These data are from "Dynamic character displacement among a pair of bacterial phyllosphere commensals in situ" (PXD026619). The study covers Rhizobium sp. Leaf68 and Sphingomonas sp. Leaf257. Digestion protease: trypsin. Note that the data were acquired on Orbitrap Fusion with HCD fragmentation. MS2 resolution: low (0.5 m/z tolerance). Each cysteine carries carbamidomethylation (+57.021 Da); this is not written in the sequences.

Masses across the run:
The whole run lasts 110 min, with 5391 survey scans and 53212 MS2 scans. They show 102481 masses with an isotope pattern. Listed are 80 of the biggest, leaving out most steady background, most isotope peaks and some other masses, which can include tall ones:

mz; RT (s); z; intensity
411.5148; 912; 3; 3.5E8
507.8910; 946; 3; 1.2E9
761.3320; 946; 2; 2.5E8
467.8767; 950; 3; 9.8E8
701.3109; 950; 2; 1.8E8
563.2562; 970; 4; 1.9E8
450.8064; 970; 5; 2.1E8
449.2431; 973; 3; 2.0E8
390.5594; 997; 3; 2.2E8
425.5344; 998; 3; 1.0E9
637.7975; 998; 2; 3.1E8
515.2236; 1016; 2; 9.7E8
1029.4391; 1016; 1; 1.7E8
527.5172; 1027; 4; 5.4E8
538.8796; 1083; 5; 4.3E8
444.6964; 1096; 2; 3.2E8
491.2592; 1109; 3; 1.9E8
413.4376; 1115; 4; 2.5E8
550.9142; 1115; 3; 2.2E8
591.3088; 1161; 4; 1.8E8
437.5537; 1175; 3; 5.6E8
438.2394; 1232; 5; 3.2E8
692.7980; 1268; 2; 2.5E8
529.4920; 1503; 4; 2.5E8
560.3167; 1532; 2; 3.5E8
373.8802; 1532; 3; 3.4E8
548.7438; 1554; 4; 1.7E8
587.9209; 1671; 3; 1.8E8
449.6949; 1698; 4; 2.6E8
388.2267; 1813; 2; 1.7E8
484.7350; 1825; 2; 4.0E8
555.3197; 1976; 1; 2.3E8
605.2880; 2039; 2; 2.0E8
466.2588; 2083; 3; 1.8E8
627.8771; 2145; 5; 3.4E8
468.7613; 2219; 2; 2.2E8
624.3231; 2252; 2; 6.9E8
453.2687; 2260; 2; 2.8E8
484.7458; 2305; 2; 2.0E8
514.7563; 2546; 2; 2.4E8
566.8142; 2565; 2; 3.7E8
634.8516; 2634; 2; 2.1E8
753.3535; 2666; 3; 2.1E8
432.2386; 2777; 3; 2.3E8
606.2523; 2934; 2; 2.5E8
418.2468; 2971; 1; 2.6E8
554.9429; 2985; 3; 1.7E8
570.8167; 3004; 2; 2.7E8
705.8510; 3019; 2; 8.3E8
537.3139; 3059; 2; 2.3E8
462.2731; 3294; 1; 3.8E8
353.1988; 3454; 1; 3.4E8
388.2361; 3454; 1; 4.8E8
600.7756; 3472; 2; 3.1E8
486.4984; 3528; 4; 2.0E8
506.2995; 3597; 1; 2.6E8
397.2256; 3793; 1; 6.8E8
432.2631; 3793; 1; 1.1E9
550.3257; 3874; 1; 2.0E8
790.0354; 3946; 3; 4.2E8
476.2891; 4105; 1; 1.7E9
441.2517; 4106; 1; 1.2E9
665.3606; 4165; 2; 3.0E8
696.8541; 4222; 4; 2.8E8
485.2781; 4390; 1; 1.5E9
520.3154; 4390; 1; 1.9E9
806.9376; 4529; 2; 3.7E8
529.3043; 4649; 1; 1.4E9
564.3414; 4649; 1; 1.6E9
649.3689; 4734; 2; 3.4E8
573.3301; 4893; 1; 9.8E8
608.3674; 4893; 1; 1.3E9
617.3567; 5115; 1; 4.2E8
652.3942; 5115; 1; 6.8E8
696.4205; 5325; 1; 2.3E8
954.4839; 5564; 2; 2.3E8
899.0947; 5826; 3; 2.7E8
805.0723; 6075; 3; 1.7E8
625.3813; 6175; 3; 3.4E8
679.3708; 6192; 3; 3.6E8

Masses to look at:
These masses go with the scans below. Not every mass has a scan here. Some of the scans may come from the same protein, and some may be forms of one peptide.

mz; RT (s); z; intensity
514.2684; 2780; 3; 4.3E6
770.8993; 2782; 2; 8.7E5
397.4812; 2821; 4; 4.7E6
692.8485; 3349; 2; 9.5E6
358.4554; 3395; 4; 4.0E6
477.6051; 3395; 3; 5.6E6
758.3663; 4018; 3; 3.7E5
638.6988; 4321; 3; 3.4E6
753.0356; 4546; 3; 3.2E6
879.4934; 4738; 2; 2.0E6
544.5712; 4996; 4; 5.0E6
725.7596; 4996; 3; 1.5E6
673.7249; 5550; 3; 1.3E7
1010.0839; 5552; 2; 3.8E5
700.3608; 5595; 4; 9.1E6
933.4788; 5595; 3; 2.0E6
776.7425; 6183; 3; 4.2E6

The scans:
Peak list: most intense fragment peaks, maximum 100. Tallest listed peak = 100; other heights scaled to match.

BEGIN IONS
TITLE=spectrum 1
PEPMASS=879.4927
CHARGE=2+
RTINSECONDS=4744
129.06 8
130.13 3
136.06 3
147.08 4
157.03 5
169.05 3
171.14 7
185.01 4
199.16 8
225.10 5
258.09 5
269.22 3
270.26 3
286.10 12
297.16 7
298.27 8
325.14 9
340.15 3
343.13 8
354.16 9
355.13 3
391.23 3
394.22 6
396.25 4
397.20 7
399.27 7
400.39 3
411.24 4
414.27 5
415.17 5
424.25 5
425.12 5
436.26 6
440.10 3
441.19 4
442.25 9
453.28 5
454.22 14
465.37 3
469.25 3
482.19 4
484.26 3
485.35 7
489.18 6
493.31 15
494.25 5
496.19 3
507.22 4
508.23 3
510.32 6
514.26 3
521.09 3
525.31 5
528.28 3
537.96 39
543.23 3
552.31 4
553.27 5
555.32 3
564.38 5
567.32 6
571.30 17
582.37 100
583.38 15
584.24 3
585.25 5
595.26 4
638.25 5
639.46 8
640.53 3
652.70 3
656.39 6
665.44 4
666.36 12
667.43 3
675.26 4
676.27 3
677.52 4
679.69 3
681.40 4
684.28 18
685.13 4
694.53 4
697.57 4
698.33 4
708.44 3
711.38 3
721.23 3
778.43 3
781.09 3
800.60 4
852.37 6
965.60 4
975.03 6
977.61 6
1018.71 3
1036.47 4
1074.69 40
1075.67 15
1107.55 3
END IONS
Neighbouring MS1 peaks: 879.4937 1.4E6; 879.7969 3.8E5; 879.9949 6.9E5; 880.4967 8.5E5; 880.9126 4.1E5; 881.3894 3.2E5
Interpreted peaks: 147.08 is y1+, 485.35 is y4+, 582.37 is y5+, 681.40 is y6+, 977.61 is y9+, 1074.69 is y10+, 537.96 is y10++, 286.10 is b3+, 343.13 is b4+, 442.25 is b5+, 571.30 is b6+, 684.28 is b7+, 129.06 is y1-H2O+, 564.38 is y5-H2O+, 325.14 is b4-H2O+, 424.25 is b5-H2O+, 553.27 is b6-H2O+, 666.36 is b7-H2O+, 414.27 is a5+, 656.39 is a7+, 583.38 is y5+ iso1, 667.43 is b7-H2O+ iso1, 685.13 is b7+ iso1, 1075.67 is y10+ iso1
Interpretation: GDLGVELPPQAVPPLQK
Confidence: 0.99

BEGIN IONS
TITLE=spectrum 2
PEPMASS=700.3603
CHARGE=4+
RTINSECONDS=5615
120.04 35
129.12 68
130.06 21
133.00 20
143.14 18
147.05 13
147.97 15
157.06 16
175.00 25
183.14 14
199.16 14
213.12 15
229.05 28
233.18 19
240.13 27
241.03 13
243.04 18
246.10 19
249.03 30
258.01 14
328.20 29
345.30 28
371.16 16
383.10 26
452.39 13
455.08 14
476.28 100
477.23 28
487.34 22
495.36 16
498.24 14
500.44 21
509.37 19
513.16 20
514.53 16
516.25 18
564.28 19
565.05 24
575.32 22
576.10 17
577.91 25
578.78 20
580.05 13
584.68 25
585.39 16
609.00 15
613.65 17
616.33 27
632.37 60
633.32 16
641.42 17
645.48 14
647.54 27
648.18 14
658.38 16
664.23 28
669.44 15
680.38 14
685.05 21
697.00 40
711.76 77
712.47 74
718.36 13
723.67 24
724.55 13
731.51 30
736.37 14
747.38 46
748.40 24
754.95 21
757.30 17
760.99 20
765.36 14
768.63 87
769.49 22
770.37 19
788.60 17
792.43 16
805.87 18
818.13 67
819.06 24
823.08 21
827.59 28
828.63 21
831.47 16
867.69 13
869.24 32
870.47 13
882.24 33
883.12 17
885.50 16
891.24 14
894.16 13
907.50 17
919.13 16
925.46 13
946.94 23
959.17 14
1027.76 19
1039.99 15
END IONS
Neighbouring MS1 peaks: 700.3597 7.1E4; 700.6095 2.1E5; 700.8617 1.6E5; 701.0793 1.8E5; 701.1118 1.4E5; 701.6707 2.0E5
Interpreted peaks: 246.10 is y2+, 345.30 is y3+, 476.28 is y4+, 575.32 is y5+, 632.37 is y6+, 747.38 is y7+, 907.50 is y8+, 371.16 is b3+, 647.54 is b11++, 768.63 is b13++, 882.24 is b15++, 328.20 is y3-NH3+, 711.76 is b12++ or y18+++, 818.13 is b14++ or y14++, 477.23 is y4+ iso1, 633.32 is y6+ iso1, 748.40 is y7+ iso1
Interpretation: IEKPQAIDRLEEIVEQCDGVMVAR
Confidence: 0.99

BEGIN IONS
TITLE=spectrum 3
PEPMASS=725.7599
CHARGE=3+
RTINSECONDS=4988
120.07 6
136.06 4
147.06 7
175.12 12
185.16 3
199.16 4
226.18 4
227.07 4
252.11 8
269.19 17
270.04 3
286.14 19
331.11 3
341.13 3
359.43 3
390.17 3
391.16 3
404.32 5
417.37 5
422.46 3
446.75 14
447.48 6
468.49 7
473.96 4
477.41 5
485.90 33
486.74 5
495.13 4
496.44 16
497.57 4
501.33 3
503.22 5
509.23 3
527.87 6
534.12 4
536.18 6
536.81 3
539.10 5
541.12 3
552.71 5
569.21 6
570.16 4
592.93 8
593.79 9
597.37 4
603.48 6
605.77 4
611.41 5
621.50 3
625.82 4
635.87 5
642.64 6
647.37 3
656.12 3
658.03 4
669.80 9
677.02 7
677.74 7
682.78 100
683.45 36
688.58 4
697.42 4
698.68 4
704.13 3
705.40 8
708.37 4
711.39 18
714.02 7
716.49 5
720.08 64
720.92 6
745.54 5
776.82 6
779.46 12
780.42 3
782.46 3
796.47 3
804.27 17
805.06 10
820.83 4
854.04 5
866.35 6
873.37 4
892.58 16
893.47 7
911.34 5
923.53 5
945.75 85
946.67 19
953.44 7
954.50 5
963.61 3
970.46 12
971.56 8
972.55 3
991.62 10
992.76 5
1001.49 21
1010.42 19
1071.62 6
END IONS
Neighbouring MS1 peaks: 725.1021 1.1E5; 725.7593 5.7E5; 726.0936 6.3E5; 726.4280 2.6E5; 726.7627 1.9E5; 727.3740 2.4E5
Interpreted peaks: 175.12 is y1+, 503.22 is y4+, 252.11 is y4++, 970.46 is y8+, 485.90 is y8++, 1071.62 is y9+, 592.93 is y10++, 804.27 is y14++, 945.75 is y17++, 682.78 is y18+++, 286.14 is b2+, 779.46 is b7+, 892.58 is b8+, 446.75 is b8++, 991.62 is b9+, 496.44 is b9++, 1001.49 is b18++, 269.19 is b2-NH3+, 720.08 is precursor-H2O+++, 780.42 is b7+ iso1, 893.47 is b8+ iso1, 971.56 is y8+ iso1, 992.76 is b9+ iso1
Interpretation: ERPSVPLLVLTPQLETARR
Confidence: 0.99

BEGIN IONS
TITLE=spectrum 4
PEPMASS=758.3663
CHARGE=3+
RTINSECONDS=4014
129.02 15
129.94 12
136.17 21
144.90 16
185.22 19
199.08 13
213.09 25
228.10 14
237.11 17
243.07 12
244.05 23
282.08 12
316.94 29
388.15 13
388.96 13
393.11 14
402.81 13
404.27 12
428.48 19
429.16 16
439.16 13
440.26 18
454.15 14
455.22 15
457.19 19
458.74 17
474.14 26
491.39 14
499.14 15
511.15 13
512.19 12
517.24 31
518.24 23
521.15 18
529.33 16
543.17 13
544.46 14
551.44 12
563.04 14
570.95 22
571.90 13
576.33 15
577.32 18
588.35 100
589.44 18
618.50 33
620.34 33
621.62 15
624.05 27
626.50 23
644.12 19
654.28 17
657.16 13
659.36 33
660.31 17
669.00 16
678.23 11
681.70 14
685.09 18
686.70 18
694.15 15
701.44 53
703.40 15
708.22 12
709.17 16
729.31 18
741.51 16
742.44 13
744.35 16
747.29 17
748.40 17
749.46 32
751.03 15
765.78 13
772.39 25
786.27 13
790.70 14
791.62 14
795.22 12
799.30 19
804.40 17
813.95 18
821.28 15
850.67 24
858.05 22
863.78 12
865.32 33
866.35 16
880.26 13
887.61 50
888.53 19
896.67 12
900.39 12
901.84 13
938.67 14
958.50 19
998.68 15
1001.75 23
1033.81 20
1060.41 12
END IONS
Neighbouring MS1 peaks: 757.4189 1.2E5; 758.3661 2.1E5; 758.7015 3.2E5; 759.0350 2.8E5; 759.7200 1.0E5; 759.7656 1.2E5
Interpreted peaks: 388.15 is y4+, 517.24 is y5+, 588.35 is y6+, 701.44 is y7+, 772.39 is y8+, 887.61 is y9+, 958.50 is y10+, 237.11 is b2+, 703.40 is b6+, 804.40 is b7+, 402.81 is b7++, 620.34 is y13-H2O++, 589.44 is y6+ iso1, 888.53 is y9+ iso1
Interpretation: VHFTAM(ox)TPDPTTADALAEAAAR
Confidence: 0.99

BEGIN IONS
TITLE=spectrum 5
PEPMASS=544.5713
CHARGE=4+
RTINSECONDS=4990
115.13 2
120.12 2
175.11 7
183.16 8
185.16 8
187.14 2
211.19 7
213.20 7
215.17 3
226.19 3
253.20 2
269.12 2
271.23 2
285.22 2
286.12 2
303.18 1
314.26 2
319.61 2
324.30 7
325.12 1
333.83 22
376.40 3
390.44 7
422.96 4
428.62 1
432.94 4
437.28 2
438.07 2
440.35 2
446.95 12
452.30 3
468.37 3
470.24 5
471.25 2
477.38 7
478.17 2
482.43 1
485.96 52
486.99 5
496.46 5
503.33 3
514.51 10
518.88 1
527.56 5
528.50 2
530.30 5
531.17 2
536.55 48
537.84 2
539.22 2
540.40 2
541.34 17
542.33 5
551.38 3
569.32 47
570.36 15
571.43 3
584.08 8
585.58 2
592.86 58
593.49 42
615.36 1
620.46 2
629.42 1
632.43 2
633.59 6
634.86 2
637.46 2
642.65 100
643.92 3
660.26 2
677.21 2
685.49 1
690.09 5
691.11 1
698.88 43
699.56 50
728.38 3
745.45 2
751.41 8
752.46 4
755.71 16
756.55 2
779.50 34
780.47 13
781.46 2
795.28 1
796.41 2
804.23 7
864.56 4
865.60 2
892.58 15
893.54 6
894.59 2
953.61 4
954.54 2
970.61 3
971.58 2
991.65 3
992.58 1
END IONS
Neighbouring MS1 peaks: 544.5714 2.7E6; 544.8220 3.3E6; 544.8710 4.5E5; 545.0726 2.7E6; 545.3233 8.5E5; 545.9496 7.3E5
Same neutral mass as scan 3, in a different charge state and at about the same time. Recurring here: that scan's b9+, b9++, y1+, y4+, y8+, y8++, y10++ and y14++.
Interpreted peaks: 175.11 is y1+, 503.33 is y4+, 970.61 is y8+, 485.96 is y8++, 592.86 is y10++, 642.65 is y11++, 698.88 is y12++, 755.71 is y13++, 804.23 is y14++, 286.12 is b2+, 470.24 is b4+, 569.32 is b5+, 333.83 is b6++, 779.50 is b7+, 892.58 is b8+, 446.95 is b8++, 991.65 is b9+, 496.46 is b9++, 584.08 is y10-H2O++, 183.16 is b3-H2O++, 452.30 is b4-H2O+, 551.38 is b5-H2O+, 541.34 is a5+, 751.41 is a7+, 536.55 is y9++ or y14+++, 471.25 is b4+ iso1, 570.36 is b5+ iso1, 780.47 is b7+ iso1, 893.54 is b8+ iso1, 971.58 is y8+ iso1, 992.58 is b9+ iso1
Interpretation: ERPSVPLLVLTPQLETARR
Confidence: 0.99

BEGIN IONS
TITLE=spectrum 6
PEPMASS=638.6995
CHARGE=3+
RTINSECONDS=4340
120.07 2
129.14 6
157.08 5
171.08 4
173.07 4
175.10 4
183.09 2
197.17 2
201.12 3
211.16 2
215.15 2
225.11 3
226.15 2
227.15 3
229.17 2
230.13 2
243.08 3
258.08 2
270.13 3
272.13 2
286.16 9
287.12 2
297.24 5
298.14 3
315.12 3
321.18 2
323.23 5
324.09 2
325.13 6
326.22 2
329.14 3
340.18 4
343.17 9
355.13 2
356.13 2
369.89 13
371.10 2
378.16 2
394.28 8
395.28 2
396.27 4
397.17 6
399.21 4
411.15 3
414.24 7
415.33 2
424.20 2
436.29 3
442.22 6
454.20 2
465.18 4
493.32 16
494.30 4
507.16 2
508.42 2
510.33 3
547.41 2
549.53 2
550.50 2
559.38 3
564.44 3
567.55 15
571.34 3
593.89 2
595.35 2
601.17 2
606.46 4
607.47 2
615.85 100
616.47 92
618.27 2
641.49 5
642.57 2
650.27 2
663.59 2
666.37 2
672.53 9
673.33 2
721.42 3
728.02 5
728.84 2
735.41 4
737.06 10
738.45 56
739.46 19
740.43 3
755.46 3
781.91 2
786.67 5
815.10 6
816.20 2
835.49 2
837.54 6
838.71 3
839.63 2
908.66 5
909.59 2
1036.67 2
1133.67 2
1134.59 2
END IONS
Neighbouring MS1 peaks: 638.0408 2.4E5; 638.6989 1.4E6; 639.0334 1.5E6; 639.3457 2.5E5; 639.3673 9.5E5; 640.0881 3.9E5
Against scan 1, this peptide measures about 156.11 Da heavier. Recurring here: scan 1's b3+, b4+, b5+ and b6+. Shifted by that mass, divided by the ion's charge: scan 1's y4+ to 641.49 (y5+ here), y5+ to 738.45 (y6+ here), y6+ to 837.54 (y7+ here), y9+ to 1133.67 (y10+ here), y10++ to 615.85 (y11++ here).
Interpreted peaks: 175.10 is y1+, 641.49 is y5+, 738.45 is y6+, 369.89 is y6++, 837.54 is y7+, 908.66 is y8+, 1036.67 is y9+, 1133.67 is y10+, 567.55 is y10++, 615.85 is y11++, 672.53 is y12++, 737.06 is y13++, 786.67 is y14++, 815.10 is y15++, 173.07 is b2+, 286.16 is b3+, 343.17 is b4+, 442.22 is b5+, 571.34 is b6+, 157.08 is y1-H2O+, 721.42 is y6-NH3+, 325.13 is b4-H2O+, 424.20 is b5-H2O+, 666.37 is b7-H2O+, 642.57 is y5+ iso1, 739.46 is y6+ iso1, 838.71 is y7+ iso1, 909.59 is y8+ iso1, 1134.59 is y10+ iso1
Interpretation: GDLGVELPPQAVPPLQKR
Confidence: 0.99

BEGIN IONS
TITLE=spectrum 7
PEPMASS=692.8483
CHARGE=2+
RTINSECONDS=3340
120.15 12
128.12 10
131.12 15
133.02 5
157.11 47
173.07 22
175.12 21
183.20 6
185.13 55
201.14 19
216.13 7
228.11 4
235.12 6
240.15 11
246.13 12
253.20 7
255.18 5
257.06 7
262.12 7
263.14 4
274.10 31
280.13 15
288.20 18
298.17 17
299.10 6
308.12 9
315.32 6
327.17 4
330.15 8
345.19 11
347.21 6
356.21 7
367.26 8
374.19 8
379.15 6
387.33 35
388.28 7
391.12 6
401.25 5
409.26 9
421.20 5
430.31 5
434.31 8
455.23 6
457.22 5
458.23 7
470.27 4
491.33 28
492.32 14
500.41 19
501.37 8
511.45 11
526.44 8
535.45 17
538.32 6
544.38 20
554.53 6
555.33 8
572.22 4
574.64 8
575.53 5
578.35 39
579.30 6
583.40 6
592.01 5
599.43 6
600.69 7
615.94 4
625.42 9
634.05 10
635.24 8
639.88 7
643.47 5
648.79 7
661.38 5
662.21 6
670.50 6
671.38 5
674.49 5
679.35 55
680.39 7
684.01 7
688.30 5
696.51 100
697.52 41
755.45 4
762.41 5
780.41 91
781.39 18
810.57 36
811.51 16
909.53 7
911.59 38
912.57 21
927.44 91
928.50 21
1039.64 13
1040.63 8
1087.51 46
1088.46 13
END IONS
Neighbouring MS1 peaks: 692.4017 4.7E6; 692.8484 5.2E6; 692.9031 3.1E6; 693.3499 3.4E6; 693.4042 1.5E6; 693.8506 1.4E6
Interpreted peaks: 175.12 is y1+, 246.13 is y2+, 347.21 is y3+, 434.31 is y4+, 491.33 is y5+, 578.35 is y6+, 679.35 is y7+, 780.41 is y8+, 927.44 is y9+, 1087.51 is y10+, 544.38 is y10++, 185.13 is b2+, 298.17 is b3+, 458.23 is b4+, 330.15 is y3-NH3+, 661.38 is y7-H2O+, 762.41 is y8-H2O+, 909.53 is y9-H2O+, 535.45 is y10-H2O++, 280.13 is b3-H2O+, 688.30 is b6-H2O+, 157.11 is a2+, 430.31 is a4+, 120.15 is immonium F, 579.30 is y6+ iso1, 680.39 is y7+ iso1, 781.39 is y8+ iso1, 928.50 is y9+ iso1, 1088.46 is y10+ iso1
Interpretation: AIICFTTSGSTAR
Confidence: 0.99

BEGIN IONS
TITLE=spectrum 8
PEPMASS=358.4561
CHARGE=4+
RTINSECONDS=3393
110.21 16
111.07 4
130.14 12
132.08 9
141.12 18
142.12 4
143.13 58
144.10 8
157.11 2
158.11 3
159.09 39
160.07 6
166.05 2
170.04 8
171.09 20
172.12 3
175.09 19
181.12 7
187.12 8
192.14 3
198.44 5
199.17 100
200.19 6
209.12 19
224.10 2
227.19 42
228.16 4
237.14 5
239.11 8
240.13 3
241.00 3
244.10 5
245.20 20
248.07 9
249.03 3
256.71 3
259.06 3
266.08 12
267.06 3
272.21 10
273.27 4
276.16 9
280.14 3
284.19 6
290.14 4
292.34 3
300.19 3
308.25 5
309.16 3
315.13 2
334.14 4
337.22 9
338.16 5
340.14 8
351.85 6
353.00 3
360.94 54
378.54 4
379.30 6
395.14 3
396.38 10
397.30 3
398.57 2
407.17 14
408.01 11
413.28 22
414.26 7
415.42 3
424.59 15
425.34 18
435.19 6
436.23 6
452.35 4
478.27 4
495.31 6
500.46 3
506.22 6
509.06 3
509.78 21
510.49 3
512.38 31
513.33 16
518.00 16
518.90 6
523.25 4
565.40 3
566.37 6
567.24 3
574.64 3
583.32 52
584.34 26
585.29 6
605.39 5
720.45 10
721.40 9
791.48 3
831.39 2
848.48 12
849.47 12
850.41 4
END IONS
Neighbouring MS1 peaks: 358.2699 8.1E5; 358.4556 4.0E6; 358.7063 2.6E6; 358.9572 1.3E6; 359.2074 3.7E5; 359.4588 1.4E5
Interpreted peaks: 175.09 is y1+, 276.16 is y2+, 413.28 is y3+, 512.38 is y4+, 720.45 is y6+, 360.94 is y6++, 791.48 is y7+, 396.38 is y7++, 518.00 is y9++, 171.09 is b2+, 284.19 is b3+, 199.17 is b4++, 509.78 is b10++, 157.11 is y1-H2O+, 266.08 is b3-H2O+, 379.30 is b4-H2O+, 143.13 is a2+, 424.59 is y8++ or b8++, 583.32 is y5+ or b5+, 848.48 is y8+ or b8+, 110.21 is immonium H, 159.09 is immonium W, 414.26 is y3+ iso1
Interpretation: LGLLWGAHAVHTR
Confidence: 0.99

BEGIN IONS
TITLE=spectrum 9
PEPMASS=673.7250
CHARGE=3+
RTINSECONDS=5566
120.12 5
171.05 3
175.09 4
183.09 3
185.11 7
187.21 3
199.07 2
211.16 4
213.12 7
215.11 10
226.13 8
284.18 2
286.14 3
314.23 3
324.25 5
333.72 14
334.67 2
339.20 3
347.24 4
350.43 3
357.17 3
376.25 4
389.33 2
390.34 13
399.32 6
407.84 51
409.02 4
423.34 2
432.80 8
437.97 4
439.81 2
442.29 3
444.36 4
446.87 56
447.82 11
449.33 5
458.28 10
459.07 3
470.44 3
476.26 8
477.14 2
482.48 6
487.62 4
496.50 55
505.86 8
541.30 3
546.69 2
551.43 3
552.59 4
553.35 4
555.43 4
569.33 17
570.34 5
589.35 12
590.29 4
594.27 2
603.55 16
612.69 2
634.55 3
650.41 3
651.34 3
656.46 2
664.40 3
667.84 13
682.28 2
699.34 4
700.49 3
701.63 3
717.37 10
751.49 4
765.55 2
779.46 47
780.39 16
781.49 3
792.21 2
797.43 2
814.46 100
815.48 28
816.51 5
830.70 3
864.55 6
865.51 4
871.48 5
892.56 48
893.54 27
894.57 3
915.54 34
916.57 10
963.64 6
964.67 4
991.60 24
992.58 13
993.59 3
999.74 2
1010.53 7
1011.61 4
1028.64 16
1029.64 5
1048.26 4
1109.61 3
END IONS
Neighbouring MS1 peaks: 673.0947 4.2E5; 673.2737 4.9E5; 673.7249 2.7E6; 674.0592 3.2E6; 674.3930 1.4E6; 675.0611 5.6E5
Relative to scan 5, the neutral mass is about 156.10 Da lighter. Recurring here: scan 5's b5+, b6++, b7+, b8+, b8++, b9+, b9++ and y1+. Shifted by that mass, divided by the ion's charge: that scan's y4+ to 347.24 (y3+ here), y8+ to 814.46 (y7+ here), y8++ to 407.84 (y7++ here).
Interpreted peaks: 175.09 is y1+, 347.24 is y3+, 476.26 is y4+, 589.35 is y5+, 717.37 is y6+, 814.46 is y7+, 407.84 is y7++, 915.54 is y8+, 1028.64 is y9+, 286.14 is b2+, 569.33 is b5+, 333.72 is b6++, 779.46 is b7+, 390.34 is b7++, 892.56 is b8+, 446.87 is b8++, 991.60 is b9+, 496.50 is b9++, 603.55 is b11++, 797.43 is y7-NH3+, 458.28 is y4-H2O+ or y8++, 667.84 is precursor-H2O+++, 477.14 is y4+ iso1, 570.34 is b5+ iso1, 590.29 is y5+ iso1, 780.39 is b7+ iso1, 815.48 is y7+ iso1, 893.54 is b8+ iso1, 916.57 is y8+ iso1, 992.58 is b9+ iso1, 1029.64 is y9+ iso1
Interpretation: ERPSVPLLVLTPQLETAR
Confidence: 0.99

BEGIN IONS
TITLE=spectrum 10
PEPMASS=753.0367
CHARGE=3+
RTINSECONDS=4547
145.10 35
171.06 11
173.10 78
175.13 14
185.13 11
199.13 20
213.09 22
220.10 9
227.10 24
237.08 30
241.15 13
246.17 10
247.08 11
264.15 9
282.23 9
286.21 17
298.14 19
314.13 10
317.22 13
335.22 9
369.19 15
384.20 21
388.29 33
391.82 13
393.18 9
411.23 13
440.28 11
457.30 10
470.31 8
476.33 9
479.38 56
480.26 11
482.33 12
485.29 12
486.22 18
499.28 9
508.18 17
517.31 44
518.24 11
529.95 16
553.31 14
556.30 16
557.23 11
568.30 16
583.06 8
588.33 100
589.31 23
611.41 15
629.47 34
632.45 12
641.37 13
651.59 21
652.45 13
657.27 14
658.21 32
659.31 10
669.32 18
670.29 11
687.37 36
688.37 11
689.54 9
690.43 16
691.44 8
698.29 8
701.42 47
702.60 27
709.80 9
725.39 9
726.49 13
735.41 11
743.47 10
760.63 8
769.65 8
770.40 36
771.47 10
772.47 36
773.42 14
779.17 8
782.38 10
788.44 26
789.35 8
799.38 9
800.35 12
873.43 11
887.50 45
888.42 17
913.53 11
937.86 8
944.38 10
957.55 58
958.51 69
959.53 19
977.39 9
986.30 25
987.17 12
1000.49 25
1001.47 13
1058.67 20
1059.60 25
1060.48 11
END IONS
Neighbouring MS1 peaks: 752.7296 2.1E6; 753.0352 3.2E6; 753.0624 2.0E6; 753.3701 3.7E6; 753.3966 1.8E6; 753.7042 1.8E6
Relative to scan 4, the neutral mass is about 15.99 Da lighter. Shared peaks include that scan's b2+, y4+, y5+, y6+, y7+, y8+, y9+ and y10+. Moved by the same mass: that scan's b6+ to 687.37, b7+ to 788.44.
Interpreted peaks: 175.13 is y1+, 246.17 is y2+, 317.22 is y3+, 388.29 is y4+, 517.31 is y5+, 588.33 is y6+, 701.42 is y7+, 772.47 is y8+, 887.50 is y9+, 958.51 is y10+, 1059.60 is y11+, 629.47 is y13++, 735.41 is y15++, 237.08 is b2+, 384.20 is b3+, 485.29 is b4+, 556.30 is b5+, 687.37 is b6+, 788.44 is b7+, 1000.49 is b9+, 743.47 is b14++, 779.17 is b15++, 499.28 is y5-H2O+, 669.32 is b6-H2O+, 457.30 is a4+, 518.24 is y5+ iso1, 589.31 is y6+ iso1, 688.37 is b6+ iso1, 702.60 is y7+ iso1, 773.42 is y8+ iso1, 789.35 is b7+ iso1, 888.42 is y9+ iso1, 959.53 is y10+ iso1, 1001.47 is b9+ iso1, 1060.48 is y11+ iso1
Interpretation: VHFTAMTPDPTTADALAEAAAR
Confidence: 0.99

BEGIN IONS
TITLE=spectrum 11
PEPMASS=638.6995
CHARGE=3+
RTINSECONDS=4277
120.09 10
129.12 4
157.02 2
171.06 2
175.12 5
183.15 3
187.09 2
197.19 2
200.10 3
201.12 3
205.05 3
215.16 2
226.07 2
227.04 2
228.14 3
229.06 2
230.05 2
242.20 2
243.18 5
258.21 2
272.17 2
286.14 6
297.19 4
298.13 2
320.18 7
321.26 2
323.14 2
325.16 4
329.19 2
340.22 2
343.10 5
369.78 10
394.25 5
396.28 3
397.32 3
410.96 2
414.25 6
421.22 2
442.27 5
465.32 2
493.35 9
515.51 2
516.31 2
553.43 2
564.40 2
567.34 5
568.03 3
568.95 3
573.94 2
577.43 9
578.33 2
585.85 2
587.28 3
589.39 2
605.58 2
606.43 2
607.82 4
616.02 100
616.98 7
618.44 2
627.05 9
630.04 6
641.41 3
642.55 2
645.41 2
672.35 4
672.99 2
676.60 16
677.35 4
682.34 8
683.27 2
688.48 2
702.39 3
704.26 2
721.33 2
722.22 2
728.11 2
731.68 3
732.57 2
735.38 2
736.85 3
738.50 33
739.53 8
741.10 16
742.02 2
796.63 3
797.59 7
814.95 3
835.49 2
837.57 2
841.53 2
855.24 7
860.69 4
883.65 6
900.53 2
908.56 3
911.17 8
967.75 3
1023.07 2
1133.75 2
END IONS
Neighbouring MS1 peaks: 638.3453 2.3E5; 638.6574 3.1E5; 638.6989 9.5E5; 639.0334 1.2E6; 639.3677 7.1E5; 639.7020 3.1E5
Same precursor as scan 6. The peaks in common include that scan's y1+, y5+, y6+, y6++, y7+, y8+, y10+ and y11++.
Interpreted peaks: 175.12 is y1+, 641.41 is y5+, 738.50 is y6+, 369.78 is y6++, 837.57 is y7+, 908.56 is y8+, 1133.75 is y10+, 616.02 is y11++, 343.10 is b4+, 442.27 is b5+, 325.16 is b4-H2O+, 739.53 is y6+ iso1
Interpretation: GDLGVELPPQAVPPLQKR
Confidence: 0.99

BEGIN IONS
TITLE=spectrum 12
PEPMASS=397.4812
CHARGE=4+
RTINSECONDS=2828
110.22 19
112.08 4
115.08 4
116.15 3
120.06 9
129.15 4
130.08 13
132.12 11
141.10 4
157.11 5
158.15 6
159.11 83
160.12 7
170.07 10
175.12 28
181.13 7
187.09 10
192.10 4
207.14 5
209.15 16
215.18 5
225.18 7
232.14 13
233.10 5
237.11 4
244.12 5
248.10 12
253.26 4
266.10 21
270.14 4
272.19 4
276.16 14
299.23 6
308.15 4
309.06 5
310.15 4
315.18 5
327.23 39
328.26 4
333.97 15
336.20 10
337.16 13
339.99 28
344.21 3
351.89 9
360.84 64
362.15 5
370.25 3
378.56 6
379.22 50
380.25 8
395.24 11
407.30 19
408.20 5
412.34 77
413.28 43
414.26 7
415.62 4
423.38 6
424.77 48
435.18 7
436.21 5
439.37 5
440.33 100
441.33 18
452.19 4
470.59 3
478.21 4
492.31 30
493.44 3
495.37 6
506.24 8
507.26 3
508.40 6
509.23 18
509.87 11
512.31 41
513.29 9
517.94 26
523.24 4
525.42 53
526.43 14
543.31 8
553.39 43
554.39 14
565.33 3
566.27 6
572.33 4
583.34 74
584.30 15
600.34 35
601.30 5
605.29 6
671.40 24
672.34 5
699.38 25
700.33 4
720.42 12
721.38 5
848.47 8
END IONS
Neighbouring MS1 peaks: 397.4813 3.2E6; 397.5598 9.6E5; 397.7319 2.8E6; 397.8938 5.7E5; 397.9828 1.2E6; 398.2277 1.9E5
Against scan 8, the neutral mass is about 156.10 Da heavier. Recurring here: scan 8's y1+, y2+, y3+, y4+, y6+, y6++ and y9++. Shifted by that mass: scan 8's b2+ to 327.23 (b3+ here), b3+ to 440.33 (b4+ here).
Interpreted peaks: 175.12 is y1+, 276.16 is y2+, 413.28 is y3+, 512.31 is y4+, 583.34 is y5+, 720.42 is y6+, 360.84 is y6++, 848.47 is y8+, 424.77 is y8++, 517.94 is y9++, 270.14 is b2+, 327.23 is b3+, 440.33 is b4+, 553.39 is b5+, 157.11 is y1-H2O+, 158.15 is y1-NH3+, 395.24 is y3-H2O+, 129.15 is a1+, 299.23 is a3+, 412.34 is a4+, 525.42 is a5+, 110.22 is immonium H, 159.11 is immonium W, 414.26 is y3+ iso1, 441.33 is b4+ iso1, 513.29 is y4+ iso1, 554.39 is b5+ iso1, 584.30 is y5+ iso1
Interpretation: RLGLLWGAHAVHTR
Confidence: 0.99

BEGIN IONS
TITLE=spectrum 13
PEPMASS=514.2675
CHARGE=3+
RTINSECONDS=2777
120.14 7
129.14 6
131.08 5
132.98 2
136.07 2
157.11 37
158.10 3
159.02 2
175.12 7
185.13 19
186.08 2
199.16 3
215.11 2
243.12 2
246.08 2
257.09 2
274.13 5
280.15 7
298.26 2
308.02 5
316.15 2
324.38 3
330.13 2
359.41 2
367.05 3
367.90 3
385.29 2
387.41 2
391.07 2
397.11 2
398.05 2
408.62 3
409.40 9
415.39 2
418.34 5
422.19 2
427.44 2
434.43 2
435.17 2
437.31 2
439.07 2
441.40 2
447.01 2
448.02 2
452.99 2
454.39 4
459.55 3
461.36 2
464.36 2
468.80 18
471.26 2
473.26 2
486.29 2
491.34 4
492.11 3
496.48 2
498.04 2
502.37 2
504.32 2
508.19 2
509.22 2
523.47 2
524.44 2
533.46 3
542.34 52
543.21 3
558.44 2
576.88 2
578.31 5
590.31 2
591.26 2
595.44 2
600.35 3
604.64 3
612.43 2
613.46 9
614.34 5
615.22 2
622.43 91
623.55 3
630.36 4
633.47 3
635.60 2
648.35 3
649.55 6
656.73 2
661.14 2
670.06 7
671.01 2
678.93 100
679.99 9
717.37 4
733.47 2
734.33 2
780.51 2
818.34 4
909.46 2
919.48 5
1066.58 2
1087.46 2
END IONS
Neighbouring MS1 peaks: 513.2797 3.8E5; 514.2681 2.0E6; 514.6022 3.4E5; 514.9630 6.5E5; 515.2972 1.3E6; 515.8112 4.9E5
Against scan 7, the neutral mass is about 156.10 Da heavier. Recurring here: scan 7's b2+ and y1+. Shifted by that mass, divided by the ion's charge: scan 7's y10++ to 622.43 (y11++ here).
Interpreted peaks: 175.12 is y1+, 367.90 is y7++, 418.34 is y8++, 468.80 is y9++, 542.34 is y10++, 622.43 is y11++, 678.93 is y12++, 185.13 is b2+, 486.29 is y4-NH3+, 630.36 is y6-NH3+, 613.46 is y11-H2O++, 157.11 is a2+ or y1-H2O+, 409.40 is y8-H2O++ or y11-H2O+++, 120.14 is immonium F
Interpretation: AIICFTTSGSTARR
Confidence: 0.99

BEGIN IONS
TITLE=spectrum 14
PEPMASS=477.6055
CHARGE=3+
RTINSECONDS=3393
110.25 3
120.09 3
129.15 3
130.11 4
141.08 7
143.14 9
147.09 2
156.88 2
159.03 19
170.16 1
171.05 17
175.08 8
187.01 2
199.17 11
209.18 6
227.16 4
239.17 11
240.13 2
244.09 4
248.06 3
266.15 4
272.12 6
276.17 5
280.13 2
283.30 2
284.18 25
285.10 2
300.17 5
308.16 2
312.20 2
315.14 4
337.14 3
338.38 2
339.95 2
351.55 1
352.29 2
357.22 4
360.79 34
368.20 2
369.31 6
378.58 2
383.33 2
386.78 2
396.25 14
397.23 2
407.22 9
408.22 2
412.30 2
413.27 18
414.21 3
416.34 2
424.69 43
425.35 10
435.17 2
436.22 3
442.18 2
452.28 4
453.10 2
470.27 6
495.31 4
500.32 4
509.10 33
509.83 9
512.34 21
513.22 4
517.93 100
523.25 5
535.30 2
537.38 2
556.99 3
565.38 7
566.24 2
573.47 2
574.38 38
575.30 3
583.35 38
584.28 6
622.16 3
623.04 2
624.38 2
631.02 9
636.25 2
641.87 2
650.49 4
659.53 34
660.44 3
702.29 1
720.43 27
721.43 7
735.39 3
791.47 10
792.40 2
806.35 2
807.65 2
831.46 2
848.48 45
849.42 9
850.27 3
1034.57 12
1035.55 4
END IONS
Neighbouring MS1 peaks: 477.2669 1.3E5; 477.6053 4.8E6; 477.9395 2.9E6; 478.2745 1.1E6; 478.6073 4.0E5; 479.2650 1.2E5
The same neutral mass as scan 8, in a different charge state and at about the same time. The peaks in common include scan 8's y1+, y2+, y3+, y4+, y6+, y6++, y7+ and y9++.
Interpreted peaks: 175.08 is y1+, 276.17 is y2+, 413.27 is y3+, 512.34 is y4+, 720.43 is y6+, 360.79 is y6++, 791.47 is y7+, 1034.57 is y9+, 517.93 is y9++, 574.38 is y10++, 631.02 is y11++, 659.53 is y12++, 171.05 is b2+, 284.18 is b3+, 199.17 is b4++, 509.83 is b10++, 495.31 is y4-NH3+, 143.14 is a2+, 369.31 is a4+, 396.25 is y7++ or y3-NH3+, 424.69 is y8++ or b8++, 583.35 is y5+ or b5+, 848.48 is y8+ or b8+, 110.25 is immonium H, 159.03 is immonium W, 414.21 is y3+ iso1, 513.22 is y4+ iso1, 721.43 is y6+ iso1, 792.40 is y7+ iso1, 1035.55 is y9+ iso1
Interpretation: LGLLWGAHAVHTR
Confidence: 0.99

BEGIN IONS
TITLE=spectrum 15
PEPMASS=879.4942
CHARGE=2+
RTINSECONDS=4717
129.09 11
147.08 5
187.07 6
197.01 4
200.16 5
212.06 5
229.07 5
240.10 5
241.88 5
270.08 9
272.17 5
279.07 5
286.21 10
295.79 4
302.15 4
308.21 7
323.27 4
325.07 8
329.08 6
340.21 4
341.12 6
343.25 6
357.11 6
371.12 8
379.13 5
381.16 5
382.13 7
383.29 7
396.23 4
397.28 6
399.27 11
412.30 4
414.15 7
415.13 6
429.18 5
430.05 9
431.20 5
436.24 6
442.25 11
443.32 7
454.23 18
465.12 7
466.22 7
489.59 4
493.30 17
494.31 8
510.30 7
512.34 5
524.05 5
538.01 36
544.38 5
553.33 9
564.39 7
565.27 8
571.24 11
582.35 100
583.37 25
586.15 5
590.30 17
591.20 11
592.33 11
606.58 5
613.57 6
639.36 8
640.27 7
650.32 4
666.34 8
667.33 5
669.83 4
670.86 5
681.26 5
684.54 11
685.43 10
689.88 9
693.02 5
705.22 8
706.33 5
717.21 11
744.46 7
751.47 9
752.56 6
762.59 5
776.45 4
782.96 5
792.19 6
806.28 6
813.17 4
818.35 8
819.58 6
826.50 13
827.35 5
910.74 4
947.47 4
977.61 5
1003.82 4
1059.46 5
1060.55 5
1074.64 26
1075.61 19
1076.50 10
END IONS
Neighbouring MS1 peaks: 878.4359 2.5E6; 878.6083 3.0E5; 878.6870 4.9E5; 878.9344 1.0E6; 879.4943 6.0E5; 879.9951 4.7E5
The same precursor as scan 1 and at about the same time. The peaks in common include that scan's b5+, b6+, b7+, y1+, y5+, y9+, y10+ and y10++.
Interpreted peaks: 147.08 is y1+, 582.35 is y5+, 977.61 is y9+, 1074.64 is y10+, 538.01 is y10++, 286.21 is b3+, 343.25 is b4+, 442.25 is b5+, 571.24 is b6+, 684.54 is b7+, 129.09 is y1-H2O+, 564.39 is y5-H2O+, 565.27 is y5-NH3+, 325.07 is b4-H2O+, 553.33 is b6-H2O+, 666.34 is b7-H2O+, 1059.46 is b11-H2O+, 414.15 is a5+, 583.37 is y5+ iso1, 667.33 is b7-H2O+ iso1, 1075.61 is y10+ iso1
Interpretation: GDLGVELPPQAVPPLQK
Confidence: 0.99

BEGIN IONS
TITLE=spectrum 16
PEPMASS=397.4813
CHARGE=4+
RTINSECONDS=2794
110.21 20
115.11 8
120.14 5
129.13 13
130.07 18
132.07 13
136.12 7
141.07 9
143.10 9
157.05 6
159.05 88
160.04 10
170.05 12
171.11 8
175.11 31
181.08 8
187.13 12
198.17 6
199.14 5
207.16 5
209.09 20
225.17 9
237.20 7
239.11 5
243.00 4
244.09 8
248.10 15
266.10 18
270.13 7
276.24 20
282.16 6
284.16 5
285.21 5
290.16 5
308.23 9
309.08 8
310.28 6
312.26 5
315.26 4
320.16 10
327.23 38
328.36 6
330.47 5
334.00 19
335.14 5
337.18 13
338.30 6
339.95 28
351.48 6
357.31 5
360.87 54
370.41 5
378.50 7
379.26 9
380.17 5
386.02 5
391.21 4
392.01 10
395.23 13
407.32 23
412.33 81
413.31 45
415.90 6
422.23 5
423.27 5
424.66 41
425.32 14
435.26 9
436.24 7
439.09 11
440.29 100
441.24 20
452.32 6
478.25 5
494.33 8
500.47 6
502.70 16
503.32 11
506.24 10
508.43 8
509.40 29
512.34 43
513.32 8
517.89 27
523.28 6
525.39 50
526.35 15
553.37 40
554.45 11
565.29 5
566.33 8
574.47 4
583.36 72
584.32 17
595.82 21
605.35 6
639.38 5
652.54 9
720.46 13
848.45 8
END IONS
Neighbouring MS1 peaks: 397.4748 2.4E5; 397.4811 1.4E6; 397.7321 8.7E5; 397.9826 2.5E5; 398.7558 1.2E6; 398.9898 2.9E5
Same precursor as scan 12. Recurring here: that scan's y2+, y4+, y5+, y6+, y6++, y8+, y8++ and y9++.
Interpreted peaks: 175.11 is y1+, 276.24 is y2+, 512.34 is y4+, 583.36 is y5+, 720.46 is y6+, 360.87 is y6++, 848.45 is y8+, 424.66 is y8++, 517.89 is y9++, 574.47 is y10++, 270.13 is b2+, 327.23 is b3+, 440.29 is b4+, 553.37 is b5+, 395.23 is y3-H2O+, 423.27 is b4-NH3+, 129.13 is a1+, 412.33 is a4+, 525.39 is a5+, 110.21 is immonium H, 159.05 is immonium W, 441.24 is b4+ iso1, 513.32 is y4+ iso1, 554.45 is b5+ iso1, 584.32 is y5+ iso1
Interpretation: RLGLLWGAHAVHTR
Confidence: 0.99

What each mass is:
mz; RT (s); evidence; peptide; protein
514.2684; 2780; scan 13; AIICFTTSGSTARR; pyk
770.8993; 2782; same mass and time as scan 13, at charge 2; AIICFTTSGSTARR; pyk
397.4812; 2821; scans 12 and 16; RLGLLWGAHAVHTR; pyk
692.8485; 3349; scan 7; AIICFTTSGSTAR; pyk
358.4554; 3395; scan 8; LGLLWGAHAVHTR; pyk
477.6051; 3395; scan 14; LGLLWGAHAVHTR; pyk
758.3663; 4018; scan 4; VHFTAM(ox)TPDPTTADALAEAAAR; pyk
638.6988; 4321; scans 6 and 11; GDLGVELPPQAVPPLQKR; pyk
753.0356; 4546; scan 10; VHFTAMTPDPTTADALAEAAAR; pyk
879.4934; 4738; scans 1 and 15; GDLGVELPPQAVPPLQK; pyk
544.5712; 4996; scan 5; ERPSVPLLVLTPQLETARR; pyk
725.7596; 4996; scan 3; ERPSVPLLVLTPQLETARR; pyk
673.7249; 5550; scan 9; ERPSVPLLVLTPQLETAR; pyk
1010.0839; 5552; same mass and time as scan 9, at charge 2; ERPSVPLLVLTPQLETAR; pyk
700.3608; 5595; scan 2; IEKPQAIDRLEEIVEQCDGVMVAR; pyk
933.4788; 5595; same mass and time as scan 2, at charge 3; IEKPQAIDRLEEIVEQCDGVMVAR; pyk
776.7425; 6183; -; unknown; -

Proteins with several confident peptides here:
- Scans 1, 2, 3, 4, 5, 6, 7, 8, 9, 10, 11, 12, 13, 14, 15 and 16: 10 peptides of Pyruvate kinase (pyk, A0A7Y7QX48, Sphingomonas sanguinis). These scans cover residues 223-264, 347-368, 377-390 and 394-425 of its 489 residues.